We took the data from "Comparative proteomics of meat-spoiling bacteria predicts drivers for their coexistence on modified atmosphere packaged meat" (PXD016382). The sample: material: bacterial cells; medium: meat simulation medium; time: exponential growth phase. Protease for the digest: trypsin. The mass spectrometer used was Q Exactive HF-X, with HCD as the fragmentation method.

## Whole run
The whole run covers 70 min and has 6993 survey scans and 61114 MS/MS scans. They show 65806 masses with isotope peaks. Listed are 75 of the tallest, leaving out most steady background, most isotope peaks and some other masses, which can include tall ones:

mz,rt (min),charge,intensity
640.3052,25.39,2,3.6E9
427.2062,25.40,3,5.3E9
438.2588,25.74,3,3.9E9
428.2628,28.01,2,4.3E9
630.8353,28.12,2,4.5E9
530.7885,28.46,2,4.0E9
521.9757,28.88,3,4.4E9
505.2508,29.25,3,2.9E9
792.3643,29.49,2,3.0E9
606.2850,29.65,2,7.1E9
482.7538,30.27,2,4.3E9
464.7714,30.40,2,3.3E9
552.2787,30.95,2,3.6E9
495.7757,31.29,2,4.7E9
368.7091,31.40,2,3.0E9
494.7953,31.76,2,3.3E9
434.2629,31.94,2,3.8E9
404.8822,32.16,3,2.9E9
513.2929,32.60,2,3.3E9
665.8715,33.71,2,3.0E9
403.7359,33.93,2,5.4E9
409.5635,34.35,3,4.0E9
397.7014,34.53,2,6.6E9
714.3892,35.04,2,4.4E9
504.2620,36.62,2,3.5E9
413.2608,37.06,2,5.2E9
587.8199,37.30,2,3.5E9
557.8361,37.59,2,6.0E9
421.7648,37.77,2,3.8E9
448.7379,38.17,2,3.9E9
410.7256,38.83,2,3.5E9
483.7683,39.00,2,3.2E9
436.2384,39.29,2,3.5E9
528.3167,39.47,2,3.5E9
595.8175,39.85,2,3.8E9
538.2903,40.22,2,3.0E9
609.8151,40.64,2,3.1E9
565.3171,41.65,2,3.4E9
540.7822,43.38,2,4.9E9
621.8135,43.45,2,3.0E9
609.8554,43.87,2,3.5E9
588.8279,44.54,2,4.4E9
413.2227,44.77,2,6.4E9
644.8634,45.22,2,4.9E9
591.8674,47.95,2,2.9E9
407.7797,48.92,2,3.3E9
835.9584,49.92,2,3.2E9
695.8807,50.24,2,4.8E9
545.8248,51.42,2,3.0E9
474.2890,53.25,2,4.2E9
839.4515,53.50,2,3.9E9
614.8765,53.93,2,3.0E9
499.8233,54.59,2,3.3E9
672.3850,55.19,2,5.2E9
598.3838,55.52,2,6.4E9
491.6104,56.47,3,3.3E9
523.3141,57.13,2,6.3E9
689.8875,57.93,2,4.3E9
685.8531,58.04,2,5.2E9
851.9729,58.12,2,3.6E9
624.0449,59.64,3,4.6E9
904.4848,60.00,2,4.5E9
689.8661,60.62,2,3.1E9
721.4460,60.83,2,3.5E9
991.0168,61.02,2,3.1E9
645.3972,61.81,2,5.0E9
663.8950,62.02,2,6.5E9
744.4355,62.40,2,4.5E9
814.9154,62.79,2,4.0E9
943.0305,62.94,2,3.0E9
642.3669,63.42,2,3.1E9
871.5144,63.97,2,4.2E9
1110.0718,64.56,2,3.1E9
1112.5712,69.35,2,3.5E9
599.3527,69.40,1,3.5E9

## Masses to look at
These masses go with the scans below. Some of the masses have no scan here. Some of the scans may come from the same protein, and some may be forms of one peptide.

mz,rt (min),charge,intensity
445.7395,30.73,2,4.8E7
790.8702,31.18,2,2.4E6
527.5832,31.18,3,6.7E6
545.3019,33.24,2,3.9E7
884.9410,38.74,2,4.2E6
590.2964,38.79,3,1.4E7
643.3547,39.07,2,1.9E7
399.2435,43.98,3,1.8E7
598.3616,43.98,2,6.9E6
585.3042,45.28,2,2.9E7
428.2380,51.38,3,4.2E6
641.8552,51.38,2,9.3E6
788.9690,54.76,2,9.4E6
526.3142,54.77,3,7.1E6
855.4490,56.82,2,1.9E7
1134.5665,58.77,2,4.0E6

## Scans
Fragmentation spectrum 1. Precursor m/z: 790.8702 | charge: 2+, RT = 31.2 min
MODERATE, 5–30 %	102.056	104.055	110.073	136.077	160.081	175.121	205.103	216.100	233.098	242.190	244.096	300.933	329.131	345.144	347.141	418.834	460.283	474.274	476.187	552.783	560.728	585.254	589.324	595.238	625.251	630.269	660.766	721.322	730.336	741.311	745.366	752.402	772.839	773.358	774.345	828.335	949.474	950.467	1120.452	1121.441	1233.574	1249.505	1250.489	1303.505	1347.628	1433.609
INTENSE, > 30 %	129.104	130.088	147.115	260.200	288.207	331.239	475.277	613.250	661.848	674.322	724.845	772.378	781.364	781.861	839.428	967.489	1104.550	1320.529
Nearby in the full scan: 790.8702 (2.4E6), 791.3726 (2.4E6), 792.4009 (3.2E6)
Identified fragments:
  147.115 y1
  260.200 y2
  331.239 y3
  460.283 y4
  589.324 y5
  752.402 y6
  839.428 y7
  967.489 y8
  1104.550 y9
  552.783 y9(2+)
  1233.574 y10
  1347.628 y11
  674.322 y11(2+)
  724.845 y12(2+)
  233.098 b2
  347.141 b3
  476.187 b4
  613.250 b5
  741.311 b6
  828.335 b7
  1120.452 b9
  560.728 b9(2+)
  1249.505 b10
  625.251 b10(2+)
  1320.529 b11
  660.766 b11(2+)
  1433.609 b12
  129.104 y1-18
  130.088 y1-17
  242.190 y2-18
  949.474 y8-18
  950.467 y8-17
  329.131 b3-18
  595.238 b5-18
  1303.505 b11-17
  205.103 a2
  585.254 a5
  781.364 parent-18(2+)
  781.861 parent-17(2+)
  216.100 internal-TN
  244.096 internal-NE
  345.144 internal-TNE
  102.056 imm(E)
  104.055 imm(M)
  110.073 imm(H)
  136.077 imm(Y)
Best hit: MTNEHQSYEEALK selected as M+1 (confidence 99%)
From: a variant or close relative of Homoserine dehydrogenase (CKN69_07985, A0A7Z8G4D8)

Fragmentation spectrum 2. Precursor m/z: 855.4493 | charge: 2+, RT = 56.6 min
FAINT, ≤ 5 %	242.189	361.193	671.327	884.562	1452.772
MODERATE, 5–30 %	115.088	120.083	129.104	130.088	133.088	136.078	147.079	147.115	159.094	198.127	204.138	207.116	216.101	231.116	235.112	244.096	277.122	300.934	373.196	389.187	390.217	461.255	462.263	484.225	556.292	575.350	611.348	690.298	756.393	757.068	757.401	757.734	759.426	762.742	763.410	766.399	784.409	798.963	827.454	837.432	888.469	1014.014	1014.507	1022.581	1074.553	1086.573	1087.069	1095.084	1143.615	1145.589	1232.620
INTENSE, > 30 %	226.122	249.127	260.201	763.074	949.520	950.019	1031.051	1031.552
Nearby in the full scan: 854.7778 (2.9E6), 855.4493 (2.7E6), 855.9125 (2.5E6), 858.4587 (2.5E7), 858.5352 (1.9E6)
Identified fragments:
  147.115 y1
  1074.553 y9
  130.088 y1-17
  120.083 imm(F)
Best hit: LAFGMNVELDQIETK selected as M+2 (confidence 40%)
From: Homoserine dehydrogenase (CKN69_07985, A0A7Z8G4D8), if the peptide is right

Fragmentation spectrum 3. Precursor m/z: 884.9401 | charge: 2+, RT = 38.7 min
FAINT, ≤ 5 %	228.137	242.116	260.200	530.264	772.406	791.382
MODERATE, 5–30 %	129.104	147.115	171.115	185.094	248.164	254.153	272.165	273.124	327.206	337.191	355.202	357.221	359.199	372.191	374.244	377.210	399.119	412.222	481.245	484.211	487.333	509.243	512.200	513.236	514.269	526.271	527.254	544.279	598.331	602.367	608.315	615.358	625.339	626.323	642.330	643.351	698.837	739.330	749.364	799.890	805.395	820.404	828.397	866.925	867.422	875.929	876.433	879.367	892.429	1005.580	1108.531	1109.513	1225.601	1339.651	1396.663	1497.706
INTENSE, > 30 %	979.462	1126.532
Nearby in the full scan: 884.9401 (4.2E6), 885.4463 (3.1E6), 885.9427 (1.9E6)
Identified fragments:
  147.115 y1
  248.164 y2
  377.210 y3
  514.269 y4
  642.330 y5
  805.395 y6
  892.429 y7
  979.462 y8
  1126.532 y9
  1225.601 y10
  1339.651 y11
  1396.663 y12
  698.837 y12(2+)
  1497.706 y13
  749.364 y13(2+)
  799.890 y14(2+)
  828.397 y15(2+)
  171.115 b2
  272.165 b3
  544.279 b6
  643.351 b7
  129.104 y1-18
  359.199 y3-18
  1108.531 y9-18
  1109.513 y9-17
  254.153 b3-18
  355.202 b4-18
  412.222 b5-18
  526.271 b6-18
  527.254 b6-17
  625.339 b7-18
  626.323 b7-17
  772.406 b8-18
  615.358 a7
  875.929 parent-18(2+)
  876.433 parent-17(2+)
  273.124 internal-TGN
  372.191 internal-TGNV
Best hit: LGTTGNVFSSYQHETK (confidence 99%)
From: Homoserine dehydrogenase (CKN69_07985, A0A7Z8G4D8)

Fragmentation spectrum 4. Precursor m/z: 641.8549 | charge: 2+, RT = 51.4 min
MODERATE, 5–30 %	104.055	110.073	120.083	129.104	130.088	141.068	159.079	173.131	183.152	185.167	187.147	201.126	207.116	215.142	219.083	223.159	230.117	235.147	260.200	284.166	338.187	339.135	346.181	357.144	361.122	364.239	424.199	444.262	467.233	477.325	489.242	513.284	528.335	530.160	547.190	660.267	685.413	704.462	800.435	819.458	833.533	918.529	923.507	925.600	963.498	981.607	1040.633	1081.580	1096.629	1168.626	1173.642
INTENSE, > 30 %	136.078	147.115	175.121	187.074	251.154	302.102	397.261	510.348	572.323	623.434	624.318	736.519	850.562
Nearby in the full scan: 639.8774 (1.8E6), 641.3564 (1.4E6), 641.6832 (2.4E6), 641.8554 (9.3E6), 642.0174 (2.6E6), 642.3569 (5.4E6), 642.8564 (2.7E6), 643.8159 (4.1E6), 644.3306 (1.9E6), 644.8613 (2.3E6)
Identified fragments:
  147.115 y1
  260.200 y2
  397.261 y3
  510.348 y4
  623.434 y5
  736.519 y6
  850.562 y7
  981.607 y8
  1096.629 y9
  187.074 b2
  302.102 b3
  547.190 b5
  129.104 y1-18
  130.088 y1-17
  833.533 y7-17
  530.160 b5-17
  159.079 a2
  223.159 internal-IH-28
  251.154 internal-IH
  361.122 internal-DMN
  364.239 internal-LIH
  477.325 internal-LLIH
  104.055 imm(M)
  110.073 imm(H)
Best hit: ADDMNLLIHLK (confidence 99%)
From: Homoserine dehydrogenase (CKN69_07985, A0A7Z8G4D8)

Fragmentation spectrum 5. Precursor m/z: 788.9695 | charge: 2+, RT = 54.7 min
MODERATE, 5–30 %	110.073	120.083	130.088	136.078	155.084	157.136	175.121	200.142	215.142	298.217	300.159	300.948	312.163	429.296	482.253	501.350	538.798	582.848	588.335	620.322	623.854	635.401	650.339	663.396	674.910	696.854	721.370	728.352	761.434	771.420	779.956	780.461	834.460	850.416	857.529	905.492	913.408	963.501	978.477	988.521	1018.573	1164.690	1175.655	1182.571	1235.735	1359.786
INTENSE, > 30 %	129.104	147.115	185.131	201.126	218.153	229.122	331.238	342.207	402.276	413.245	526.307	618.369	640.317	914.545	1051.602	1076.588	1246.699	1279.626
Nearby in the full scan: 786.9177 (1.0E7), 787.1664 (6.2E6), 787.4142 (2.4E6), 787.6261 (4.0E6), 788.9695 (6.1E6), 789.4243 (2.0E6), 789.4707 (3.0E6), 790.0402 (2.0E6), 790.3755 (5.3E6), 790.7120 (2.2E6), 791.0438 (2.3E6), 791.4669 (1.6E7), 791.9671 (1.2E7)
Identified fragments:
  147.115 y1
  218.153 y2
  331.238 y3
  402.276 y4
  501.350 y5
  857.529 y8
  914.545 y9
  1051.602 y10
  526.307 y10(2+)
  1164.690 y11
  582.848 y11(2+)
  1235.735 y12
  618.369 y12(2+)
  674.910 y13(2+)
  229.122 b2
  342.207 b3
  413.245 b4
  663.396 b6
  834.460 b8
  963.501 b9
  482.253 b9(2+)
  1076.588 b10
  538.798 b10(2+)
  1175.655 b11
  588.335 b11(2+)
  1246.699 b12
  623.854 b12(2+)
  1359.786 b13
  129.104 y1-18
  130.088 y1-17
  200.142 y2-18
  201.126 a2
  779.956 parent-18(2+)
  780.461 parent-17(2+)
  157.136 internal-IA-28
  185.131 internal-IA
  298.217 internal-LIA
  110.073 imm(H)
Best hit: DLIALHGNELVALAK (confidence 99%)
From: Homoserine dehydrogenase (CKN69_07985, A0A7Z8G4D8)

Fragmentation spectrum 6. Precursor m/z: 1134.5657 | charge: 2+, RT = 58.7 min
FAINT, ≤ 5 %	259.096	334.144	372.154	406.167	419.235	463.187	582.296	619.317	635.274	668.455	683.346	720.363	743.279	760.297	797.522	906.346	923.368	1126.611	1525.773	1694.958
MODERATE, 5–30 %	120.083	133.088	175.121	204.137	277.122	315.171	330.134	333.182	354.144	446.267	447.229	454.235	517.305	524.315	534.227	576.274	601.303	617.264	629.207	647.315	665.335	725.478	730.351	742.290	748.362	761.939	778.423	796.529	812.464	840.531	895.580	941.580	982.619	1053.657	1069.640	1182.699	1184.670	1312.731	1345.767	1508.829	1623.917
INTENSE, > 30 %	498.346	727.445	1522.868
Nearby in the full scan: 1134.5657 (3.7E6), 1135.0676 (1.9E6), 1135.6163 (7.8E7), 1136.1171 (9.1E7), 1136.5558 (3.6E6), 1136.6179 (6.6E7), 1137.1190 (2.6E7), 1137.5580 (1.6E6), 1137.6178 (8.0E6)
Identified fragments:
  175.121 y1
  498.346 y4
  668.455 y6
  725.478 y7
  895.580 y9
  982.619 y10
  1053.657 y11
  1182.699 y12
  1345.767 y13
  1508.829 y14
  372.154 b3
  760.297 b6
  923.368 b7
  354.144 b3-18
  629.207 b5-18
  742.290 b6-18
  743.279 b6-17
  906.346 b7-17
  315.171 internal-SVAG
Best hit: ENQC[+57.0215]DLYYEASVAGGIPILR (confidence 99%)
From: Homoserine dehydrogenase (CKN69_07985, A0A7Z8G4D8)

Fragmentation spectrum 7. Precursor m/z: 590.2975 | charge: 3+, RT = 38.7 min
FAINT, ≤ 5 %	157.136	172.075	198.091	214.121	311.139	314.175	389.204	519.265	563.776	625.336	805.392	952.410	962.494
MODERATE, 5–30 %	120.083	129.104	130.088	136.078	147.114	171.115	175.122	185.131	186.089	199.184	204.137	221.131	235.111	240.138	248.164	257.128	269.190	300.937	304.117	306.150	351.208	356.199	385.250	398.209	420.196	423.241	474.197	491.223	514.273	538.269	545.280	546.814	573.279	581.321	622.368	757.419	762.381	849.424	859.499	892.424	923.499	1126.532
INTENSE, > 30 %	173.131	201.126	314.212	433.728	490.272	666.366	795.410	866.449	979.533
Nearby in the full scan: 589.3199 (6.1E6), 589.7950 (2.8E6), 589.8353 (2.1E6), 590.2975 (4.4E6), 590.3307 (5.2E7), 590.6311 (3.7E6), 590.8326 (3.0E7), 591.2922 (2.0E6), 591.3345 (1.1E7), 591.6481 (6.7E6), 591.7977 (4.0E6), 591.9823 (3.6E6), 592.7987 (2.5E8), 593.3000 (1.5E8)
The same neutral mass as scan 3, in a different charge state and at about the same time. Shared peaks include that scan's b2, y1, y2, y4, y6, y7 and y9.
Identified fragments:
  147.114 y1
  248.164 y2
  514.273 y4
  805.392 y6
  892.424 y7
  1126.532 y9
  563.776 y9(2+)
  171.115 b2
  129.104 y1-18
  130.088 y1-17
  625.336 b7-18
  120.083 imm(F)
  136.078 imm(Y)
Best hit: LGTTGNVFSSYQHETK (confidence 90%)
From: Homoserine dehydrogenase (CKN69_07985, A0A7Z8G4D8)
Probably co-isolated: SLLAEKDFTR/2 at m/z 590.33, with y1 175.122, b2 201.126, b3 314.212, b4 385.250, y3 423.241, y4 538.269, y5 666.366, b7 757.419, y6 795.410, y7 866.449, y8 979.533

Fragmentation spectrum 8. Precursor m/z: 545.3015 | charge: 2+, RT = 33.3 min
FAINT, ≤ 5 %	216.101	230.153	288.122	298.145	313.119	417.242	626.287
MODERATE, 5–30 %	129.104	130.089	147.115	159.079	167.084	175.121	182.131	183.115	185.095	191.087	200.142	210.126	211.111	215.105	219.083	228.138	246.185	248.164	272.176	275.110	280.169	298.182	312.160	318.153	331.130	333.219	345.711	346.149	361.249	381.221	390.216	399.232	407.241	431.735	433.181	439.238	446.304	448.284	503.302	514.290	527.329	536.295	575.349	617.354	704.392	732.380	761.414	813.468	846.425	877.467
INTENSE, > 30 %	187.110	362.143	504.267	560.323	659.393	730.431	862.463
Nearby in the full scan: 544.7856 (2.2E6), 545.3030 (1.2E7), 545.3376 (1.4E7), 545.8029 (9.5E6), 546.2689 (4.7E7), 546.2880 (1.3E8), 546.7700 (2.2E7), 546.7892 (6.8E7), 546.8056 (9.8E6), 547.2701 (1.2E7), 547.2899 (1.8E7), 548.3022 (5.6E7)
Identified fragments:
  147.115 y1
  246.185 y2
  333.219 y3
  446.304 y4
  575.349 y5
  704.392 y6
  761.414 y7
  862.463 y8
  431.735 y8(2+)
  228.138 b2
  129.104 y1-18
  130.089 y1-17
  210.126 b2-18
  211.111 b2-17
  312.160 b3-17
  626.287 b6-18
  200.142 a2
  536.295 parent-18(2+)
  288.122 internal-TGE
Best hit: QVTGEEISVK (confidence 99%)
From: Homoserine dehydrogenase (CKN69_07985, A0A7Z8G4D8)
Probably co-isolated: DVM[+15.9949]AVGISQR/2 at m/z 546.29, with y1 175.121, b2 215.105, b3 362.143, y3 390.216, b4 433.181, y4 503.302, y5 560.323, y6 659.393, y7 730.431, y8 877.467

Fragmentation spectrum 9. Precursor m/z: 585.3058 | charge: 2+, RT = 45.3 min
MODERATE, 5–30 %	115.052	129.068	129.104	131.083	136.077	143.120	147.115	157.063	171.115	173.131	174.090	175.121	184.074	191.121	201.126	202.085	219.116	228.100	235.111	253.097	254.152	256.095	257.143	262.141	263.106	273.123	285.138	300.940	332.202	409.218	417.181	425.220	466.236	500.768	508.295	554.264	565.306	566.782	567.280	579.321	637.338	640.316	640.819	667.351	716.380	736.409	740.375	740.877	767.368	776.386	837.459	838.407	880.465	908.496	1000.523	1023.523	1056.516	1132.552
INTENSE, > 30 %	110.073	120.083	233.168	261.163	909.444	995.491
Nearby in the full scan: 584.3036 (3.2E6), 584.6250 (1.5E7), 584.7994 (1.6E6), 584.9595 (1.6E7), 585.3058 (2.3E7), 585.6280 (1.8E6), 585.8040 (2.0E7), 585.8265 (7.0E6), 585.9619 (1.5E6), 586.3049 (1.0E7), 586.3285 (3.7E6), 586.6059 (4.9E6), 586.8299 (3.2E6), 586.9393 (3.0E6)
Identified fragments:
  147.115 y1
  262.141 y2
  409.218 y3
  466.236 y4
  565.306 y5
  767.368 y7
  838.407 y8
  909.444 y9
  1056.516 y10
  261.163 b2
  332.202 b3
  129.104 y1-18
  233.168 a2
  191.121 internal-FA-28
  219.116 internal-FA
  235.111 internal-FD-28
  263.106 internal-FD
  120.083 imm(F)
Best hit: IFAASDVGFDK (confidence 99%)
From: Homoserine dehydrogenase (CKN69_07985, A0A7Z8G4D8)
Probably co-isolated: NSASIFHDGGVLEYSR/3 at m/z 584.63, with y1 175.121, b2 202.085, b3 273.123, y3 425.220, y4 554.264, y5 667.351, y8 880.465, y9 995.491, y10 1132.552

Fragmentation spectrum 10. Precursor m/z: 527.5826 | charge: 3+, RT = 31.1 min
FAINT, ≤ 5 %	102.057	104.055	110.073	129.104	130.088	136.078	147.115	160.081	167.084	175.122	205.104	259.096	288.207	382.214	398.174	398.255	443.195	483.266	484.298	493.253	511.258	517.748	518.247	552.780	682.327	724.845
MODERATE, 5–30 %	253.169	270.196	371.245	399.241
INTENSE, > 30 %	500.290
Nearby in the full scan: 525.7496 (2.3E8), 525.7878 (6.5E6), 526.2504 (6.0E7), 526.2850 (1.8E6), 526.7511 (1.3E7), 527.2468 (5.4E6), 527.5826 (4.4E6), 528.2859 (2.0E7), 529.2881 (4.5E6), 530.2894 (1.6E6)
Identified fragments:
  147.115 y1
  552.780 y9(2+)
  724.845 y12(2+)
  130.088 y1-17
  205.104 a2
  104.055 imm(M)
  110.073 imm(H)
  136.078 imm(Y)
Best hit: MTNEHQSYEEALK selected as M+1 (confidence 65%)
From: a variant or close relative of Homoserine dehydrogenase (CKN69_07985, A0A7Z8G4D8), if the peptide is right

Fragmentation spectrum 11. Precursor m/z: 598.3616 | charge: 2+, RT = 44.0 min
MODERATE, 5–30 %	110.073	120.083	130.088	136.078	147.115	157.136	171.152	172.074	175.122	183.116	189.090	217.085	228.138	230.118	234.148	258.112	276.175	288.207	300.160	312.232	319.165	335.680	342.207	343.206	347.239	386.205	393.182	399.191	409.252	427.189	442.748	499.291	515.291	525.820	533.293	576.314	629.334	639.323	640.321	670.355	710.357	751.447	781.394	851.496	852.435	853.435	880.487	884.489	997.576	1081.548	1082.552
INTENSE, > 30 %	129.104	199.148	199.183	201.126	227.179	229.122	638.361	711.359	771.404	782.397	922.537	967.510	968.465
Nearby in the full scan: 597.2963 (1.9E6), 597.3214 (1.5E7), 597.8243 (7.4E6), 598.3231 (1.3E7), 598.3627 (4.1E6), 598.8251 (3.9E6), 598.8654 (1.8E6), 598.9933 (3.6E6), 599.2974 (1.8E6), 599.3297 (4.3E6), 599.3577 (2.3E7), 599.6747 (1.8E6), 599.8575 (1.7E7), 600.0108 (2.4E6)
Identified fragments:
  175.122 y1
  533.293 y4
  670.355 y5
  335.680 y5(2+)
  771.404 y6
  386.205 y6(2+)
  884.489 y7
  442.748 y7(2+)
  997.576 y8
  499.291 y8(2+)
  199.148 b2
  312.232 b3
  171.152 a2
  110.073 imm(H)
Best hit: VVIITHLMNR (confidence 99%)
From: Homoserine dehydrogenase (CKN69_07985, A0A7Z8G4D8)
Probably co-isolated: LDSEITQYVK/2 at m/z 598.32, with y1 147.115, b2 229.122, y3 409.252, y5 638.361, y6 751.447, y7 880.487, y9 1082.552

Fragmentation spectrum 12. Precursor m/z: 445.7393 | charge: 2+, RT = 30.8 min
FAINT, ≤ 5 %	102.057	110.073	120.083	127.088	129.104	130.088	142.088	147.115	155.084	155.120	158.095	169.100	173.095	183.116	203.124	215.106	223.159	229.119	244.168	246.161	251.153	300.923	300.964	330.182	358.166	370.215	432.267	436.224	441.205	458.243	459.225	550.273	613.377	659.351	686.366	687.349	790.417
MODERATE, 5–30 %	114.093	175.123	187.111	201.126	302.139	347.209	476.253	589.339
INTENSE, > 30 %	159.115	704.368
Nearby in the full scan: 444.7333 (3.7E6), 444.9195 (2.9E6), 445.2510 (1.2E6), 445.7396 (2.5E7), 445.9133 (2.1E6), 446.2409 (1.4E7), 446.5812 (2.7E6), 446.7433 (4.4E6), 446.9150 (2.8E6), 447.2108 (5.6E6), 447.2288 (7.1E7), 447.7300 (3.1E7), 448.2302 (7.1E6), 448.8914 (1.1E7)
Identified fragments:
  175.123 y1
  246.161 y2
  347.209 y3
  476.253 y4
  589.339 y5
  704.368 y6
  187.111 b2
  302.139 b3
  158.095 y1-17
  330.182 y3-17
  458.243 y4-18
  459.225 y4-17
  169.100 b2-18
  159.115 a2
  155.084 internal-TA-18
  173.095 internal-TA
  215.106 internal-VD
  358.166 internal-DIE
  102.057 imm(E)
Best hit: SVDIETAR (confidence 99%)
From: Homoserine dehydrogenase (CKN69_07985, A0A7Z8G4D8)

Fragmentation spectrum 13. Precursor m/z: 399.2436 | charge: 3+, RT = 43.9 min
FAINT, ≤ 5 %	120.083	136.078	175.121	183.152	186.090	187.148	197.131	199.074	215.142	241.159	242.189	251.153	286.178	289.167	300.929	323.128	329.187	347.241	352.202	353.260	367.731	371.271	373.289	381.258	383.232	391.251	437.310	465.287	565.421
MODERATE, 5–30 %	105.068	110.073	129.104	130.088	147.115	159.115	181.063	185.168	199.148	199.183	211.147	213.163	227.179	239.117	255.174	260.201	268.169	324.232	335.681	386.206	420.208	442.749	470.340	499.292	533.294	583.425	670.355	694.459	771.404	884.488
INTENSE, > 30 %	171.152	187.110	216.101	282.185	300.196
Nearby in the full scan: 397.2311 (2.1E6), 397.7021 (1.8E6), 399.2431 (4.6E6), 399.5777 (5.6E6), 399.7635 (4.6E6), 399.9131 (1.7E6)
The same neutral mass as scan 11, at another charge and at about the same time. Shared peaks include that scan's y4, y5, y5(2+), y6, y6(2+), y7, y7(2+) and y8(2+).
Identified fragments:
  175.121 y1
  289.167 y2
  420.208 y3
  533.294 y4
  670.355 y5
  335.681 y5(2+)
  771.404 y6
  386.206 y6(2+)
  884.488 y7
  442.749 y7(2+)
  499.292 y8(2+)
  199.148 b2
  171.152 a2
  352.202 internal-ITH
  465.287 internal-IITH
  110.073 imm(H)
Best hit: VVIITHLMNR (confidence 99%)
From: Homoserine dehydrogenase (CKN69_07985, A0A7Z8G4D8)

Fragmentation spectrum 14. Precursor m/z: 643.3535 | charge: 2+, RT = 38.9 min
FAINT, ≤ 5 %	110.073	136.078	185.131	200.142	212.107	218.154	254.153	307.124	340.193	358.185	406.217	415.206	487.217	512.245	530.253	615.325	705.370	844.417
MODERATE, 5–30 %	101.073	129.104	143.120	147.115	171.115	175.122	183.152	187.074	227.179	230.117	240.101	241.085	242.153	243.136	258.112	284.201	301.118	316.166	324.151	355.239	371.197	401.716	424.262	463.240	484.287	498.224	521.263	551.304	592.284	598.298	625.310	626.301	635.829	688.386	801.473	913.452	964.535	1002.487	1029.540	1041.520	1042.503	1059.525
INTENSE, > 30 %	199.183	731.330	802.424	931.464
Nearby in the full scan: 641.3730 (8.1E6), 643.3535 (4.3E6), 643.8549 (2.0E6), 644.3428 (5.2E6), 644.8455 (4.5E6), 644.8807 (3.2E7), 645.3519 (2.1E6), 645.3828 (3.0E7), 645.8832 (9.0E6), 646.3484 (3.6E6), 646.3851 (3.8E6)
Identified fragments:
  147.115 y1
  218.154 y2
  406.217 y4
  463.240 y5
  592.284 y6
  705.370 y7
  802.424 y8
  401.716 y8(2+)
  931.464 y9
  1059.525 y10
  227.179 b2
  355.239 b3
  484.287 b4
  129.104 y1-18
  200.142 y2-18
  913.452 y9-18
  1041.520 y10-18
  1042.503 y10-17
  521.263 y10-18(2+)
  199.183 a2
  187.074 internal-EG
  230.117 internal-QE-28
  240.101 internal-QE-18
  242.153 internal-IQ
  243.136 internal-IE
  258.112 internal-QE
  340.193 internal-EPI
  371.197 internal-IQE
  101.073 imm(Q)
Best hit: IIQEPIEGGMAK (confidence 99%)
From: Homoserine dehydrogenase (CKN69_07985, A0A7Z8G4D8)
Probably co-isolated: WHYIGNLQTR/2 at m/z 644.34, with y1 175.122, b2 324.151, b3 487.217, y6 688.386, y7 801.473, y8 964.535

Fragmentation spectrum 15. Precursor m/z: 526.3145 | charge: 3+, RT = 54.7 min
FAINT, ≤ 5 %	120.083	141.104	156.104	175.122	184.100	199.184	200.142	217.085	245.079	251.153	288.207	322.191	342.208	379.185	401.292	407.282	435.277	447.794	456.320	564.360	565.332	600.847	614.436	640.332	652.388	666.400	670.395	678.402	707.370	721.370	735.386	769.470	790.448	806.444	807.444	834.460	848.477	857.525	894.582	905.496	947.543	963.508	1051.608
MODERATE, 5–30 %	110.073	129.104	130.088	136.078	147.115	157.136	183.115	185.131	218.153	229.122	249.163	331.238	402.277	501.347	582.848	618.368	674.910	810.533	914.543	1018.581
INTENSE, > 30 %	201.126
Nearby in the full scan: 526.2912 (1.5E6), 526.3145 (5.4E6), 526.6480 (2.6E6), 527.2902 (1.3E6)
Same neutral mass as scan 5, in a different charge state and at about the same time. Shared peaks include that scan's y4, y5, y8, y9, y10, y11(2+), y12(2+) and y13(2+).
Identified fragments:
  147.115 y1
  218.153 y2
  331.238 y3
  402.277 y4
  501.347 y5
  614.436 y6
  857.525 y8
  914.543 y9
  1051.608 y10
  582.848 y11(2+)
  618.368 y12(2+)
  674.910 y13(2+)
  229.122 b2
  342.208 b3
  834.460 b8
  963.508 b9
  129.104 y1-18
  130.088 y1-17
  200.142 y2-18
  666.400 y13-17(2+)
  201.126 a2
  157.136 internal-IA-28
  185.131 internal-IA
  251.153 internal-LH
  322.191 internal-ALH
  435.277 internal-IALH
  110.073 imm(H)
Best hit: DLIALHGNELVALAK (confidence 99%)
From: Homoserine dehydrogenase (CKN69_07985, A0A7Z8G4D8)
Probably co-isolated: VRDVLSVENYLLR/3 at m/z 525.98, with y1 175.122, y2 288.207, y3 401.292, y4 564.360, b6 670.395, y5 678.402, b7 769.470, y6 807.444

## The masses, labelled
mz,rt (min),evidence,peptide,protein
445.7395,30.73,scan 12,SVDIETAR,Homoserine dehydrogenase (A0A7Z8G4D8)
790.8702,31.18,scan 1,MTNEHQSYEEALK selected as M+1,a variant or close relative of Homoserine dehydrogenase (A0A7Z8G4D8)
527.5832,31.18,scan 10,MTNEHQSYEEALK selected as M+1 (uncertain),"a variant or close relative of Homoserine dehydrogenase (A0A7Z8G4D8), if the peptide is right"
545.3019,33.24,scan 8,QVTGEEISVK,Homoserine dehydrogenase (A0A7Z8G4D8)
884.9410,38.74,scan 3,LGTTGNVFSSYQHETK,Homoserine dehydrogenase (A0A7Z8G4D8)
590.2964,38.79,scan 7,LGTTGNVFSSYQHETK,Homoserine dehydrogenase (A0A7Z8G4D8)
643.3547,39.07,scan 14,IIQEPIEGGMAK,Homoserine dehydrogenase (A0A7Z8G4D8)
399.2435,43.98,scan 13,VVIITHLMNR,Homoserine dehydrogenase (A0A7Z8G4D8)
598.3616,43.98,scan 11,VVIITHLMNR,Homoserine dehydrogenase (A0A7Z8G4D8)
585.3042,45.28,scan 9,IFAASDVGFDK,Homoserine dehydrogenase (A0A7Z8G4D8)
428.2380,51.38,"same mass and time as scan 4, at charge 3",ADDMNLLIHLK,Homoserine dehydrogenase (A0A7Z8G4D8)
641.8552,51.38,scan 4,ADDMNLLIHLK,Homoserine dehydrogenase (A0A7Z8G4D8)
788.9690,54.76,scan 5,DLIALHGNELVALAK,Homoserine dehydrogenase (A0A7Z8G4D8)
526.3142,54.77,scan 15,DLIALHGNELVALAK,Homoserine dehydrogenase (A0A7Z8G4D8)
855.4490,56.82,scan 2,LAFGMNVELDQIETK selected as M+2 (only a guess),"Homoserine dehydrogenase (A0A7Z8G4D8), if the peptide is right"
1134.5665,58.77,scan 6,ENQC[+57.0215]DLYYEASVAGGIPILR,Homoserine dehydrogenase (A0A7Z8G4D8)

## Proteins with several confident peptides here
- Scans 1, 3, 4, 5, 6, 7, 8, 9, 11, 12, 13, 14 and 15: 10 peptides of Homoserine dehydrogenase (CKN69_07985, A0A7Z8G4D8) or of its close relatives. Scans 2 and 10 may belong here too.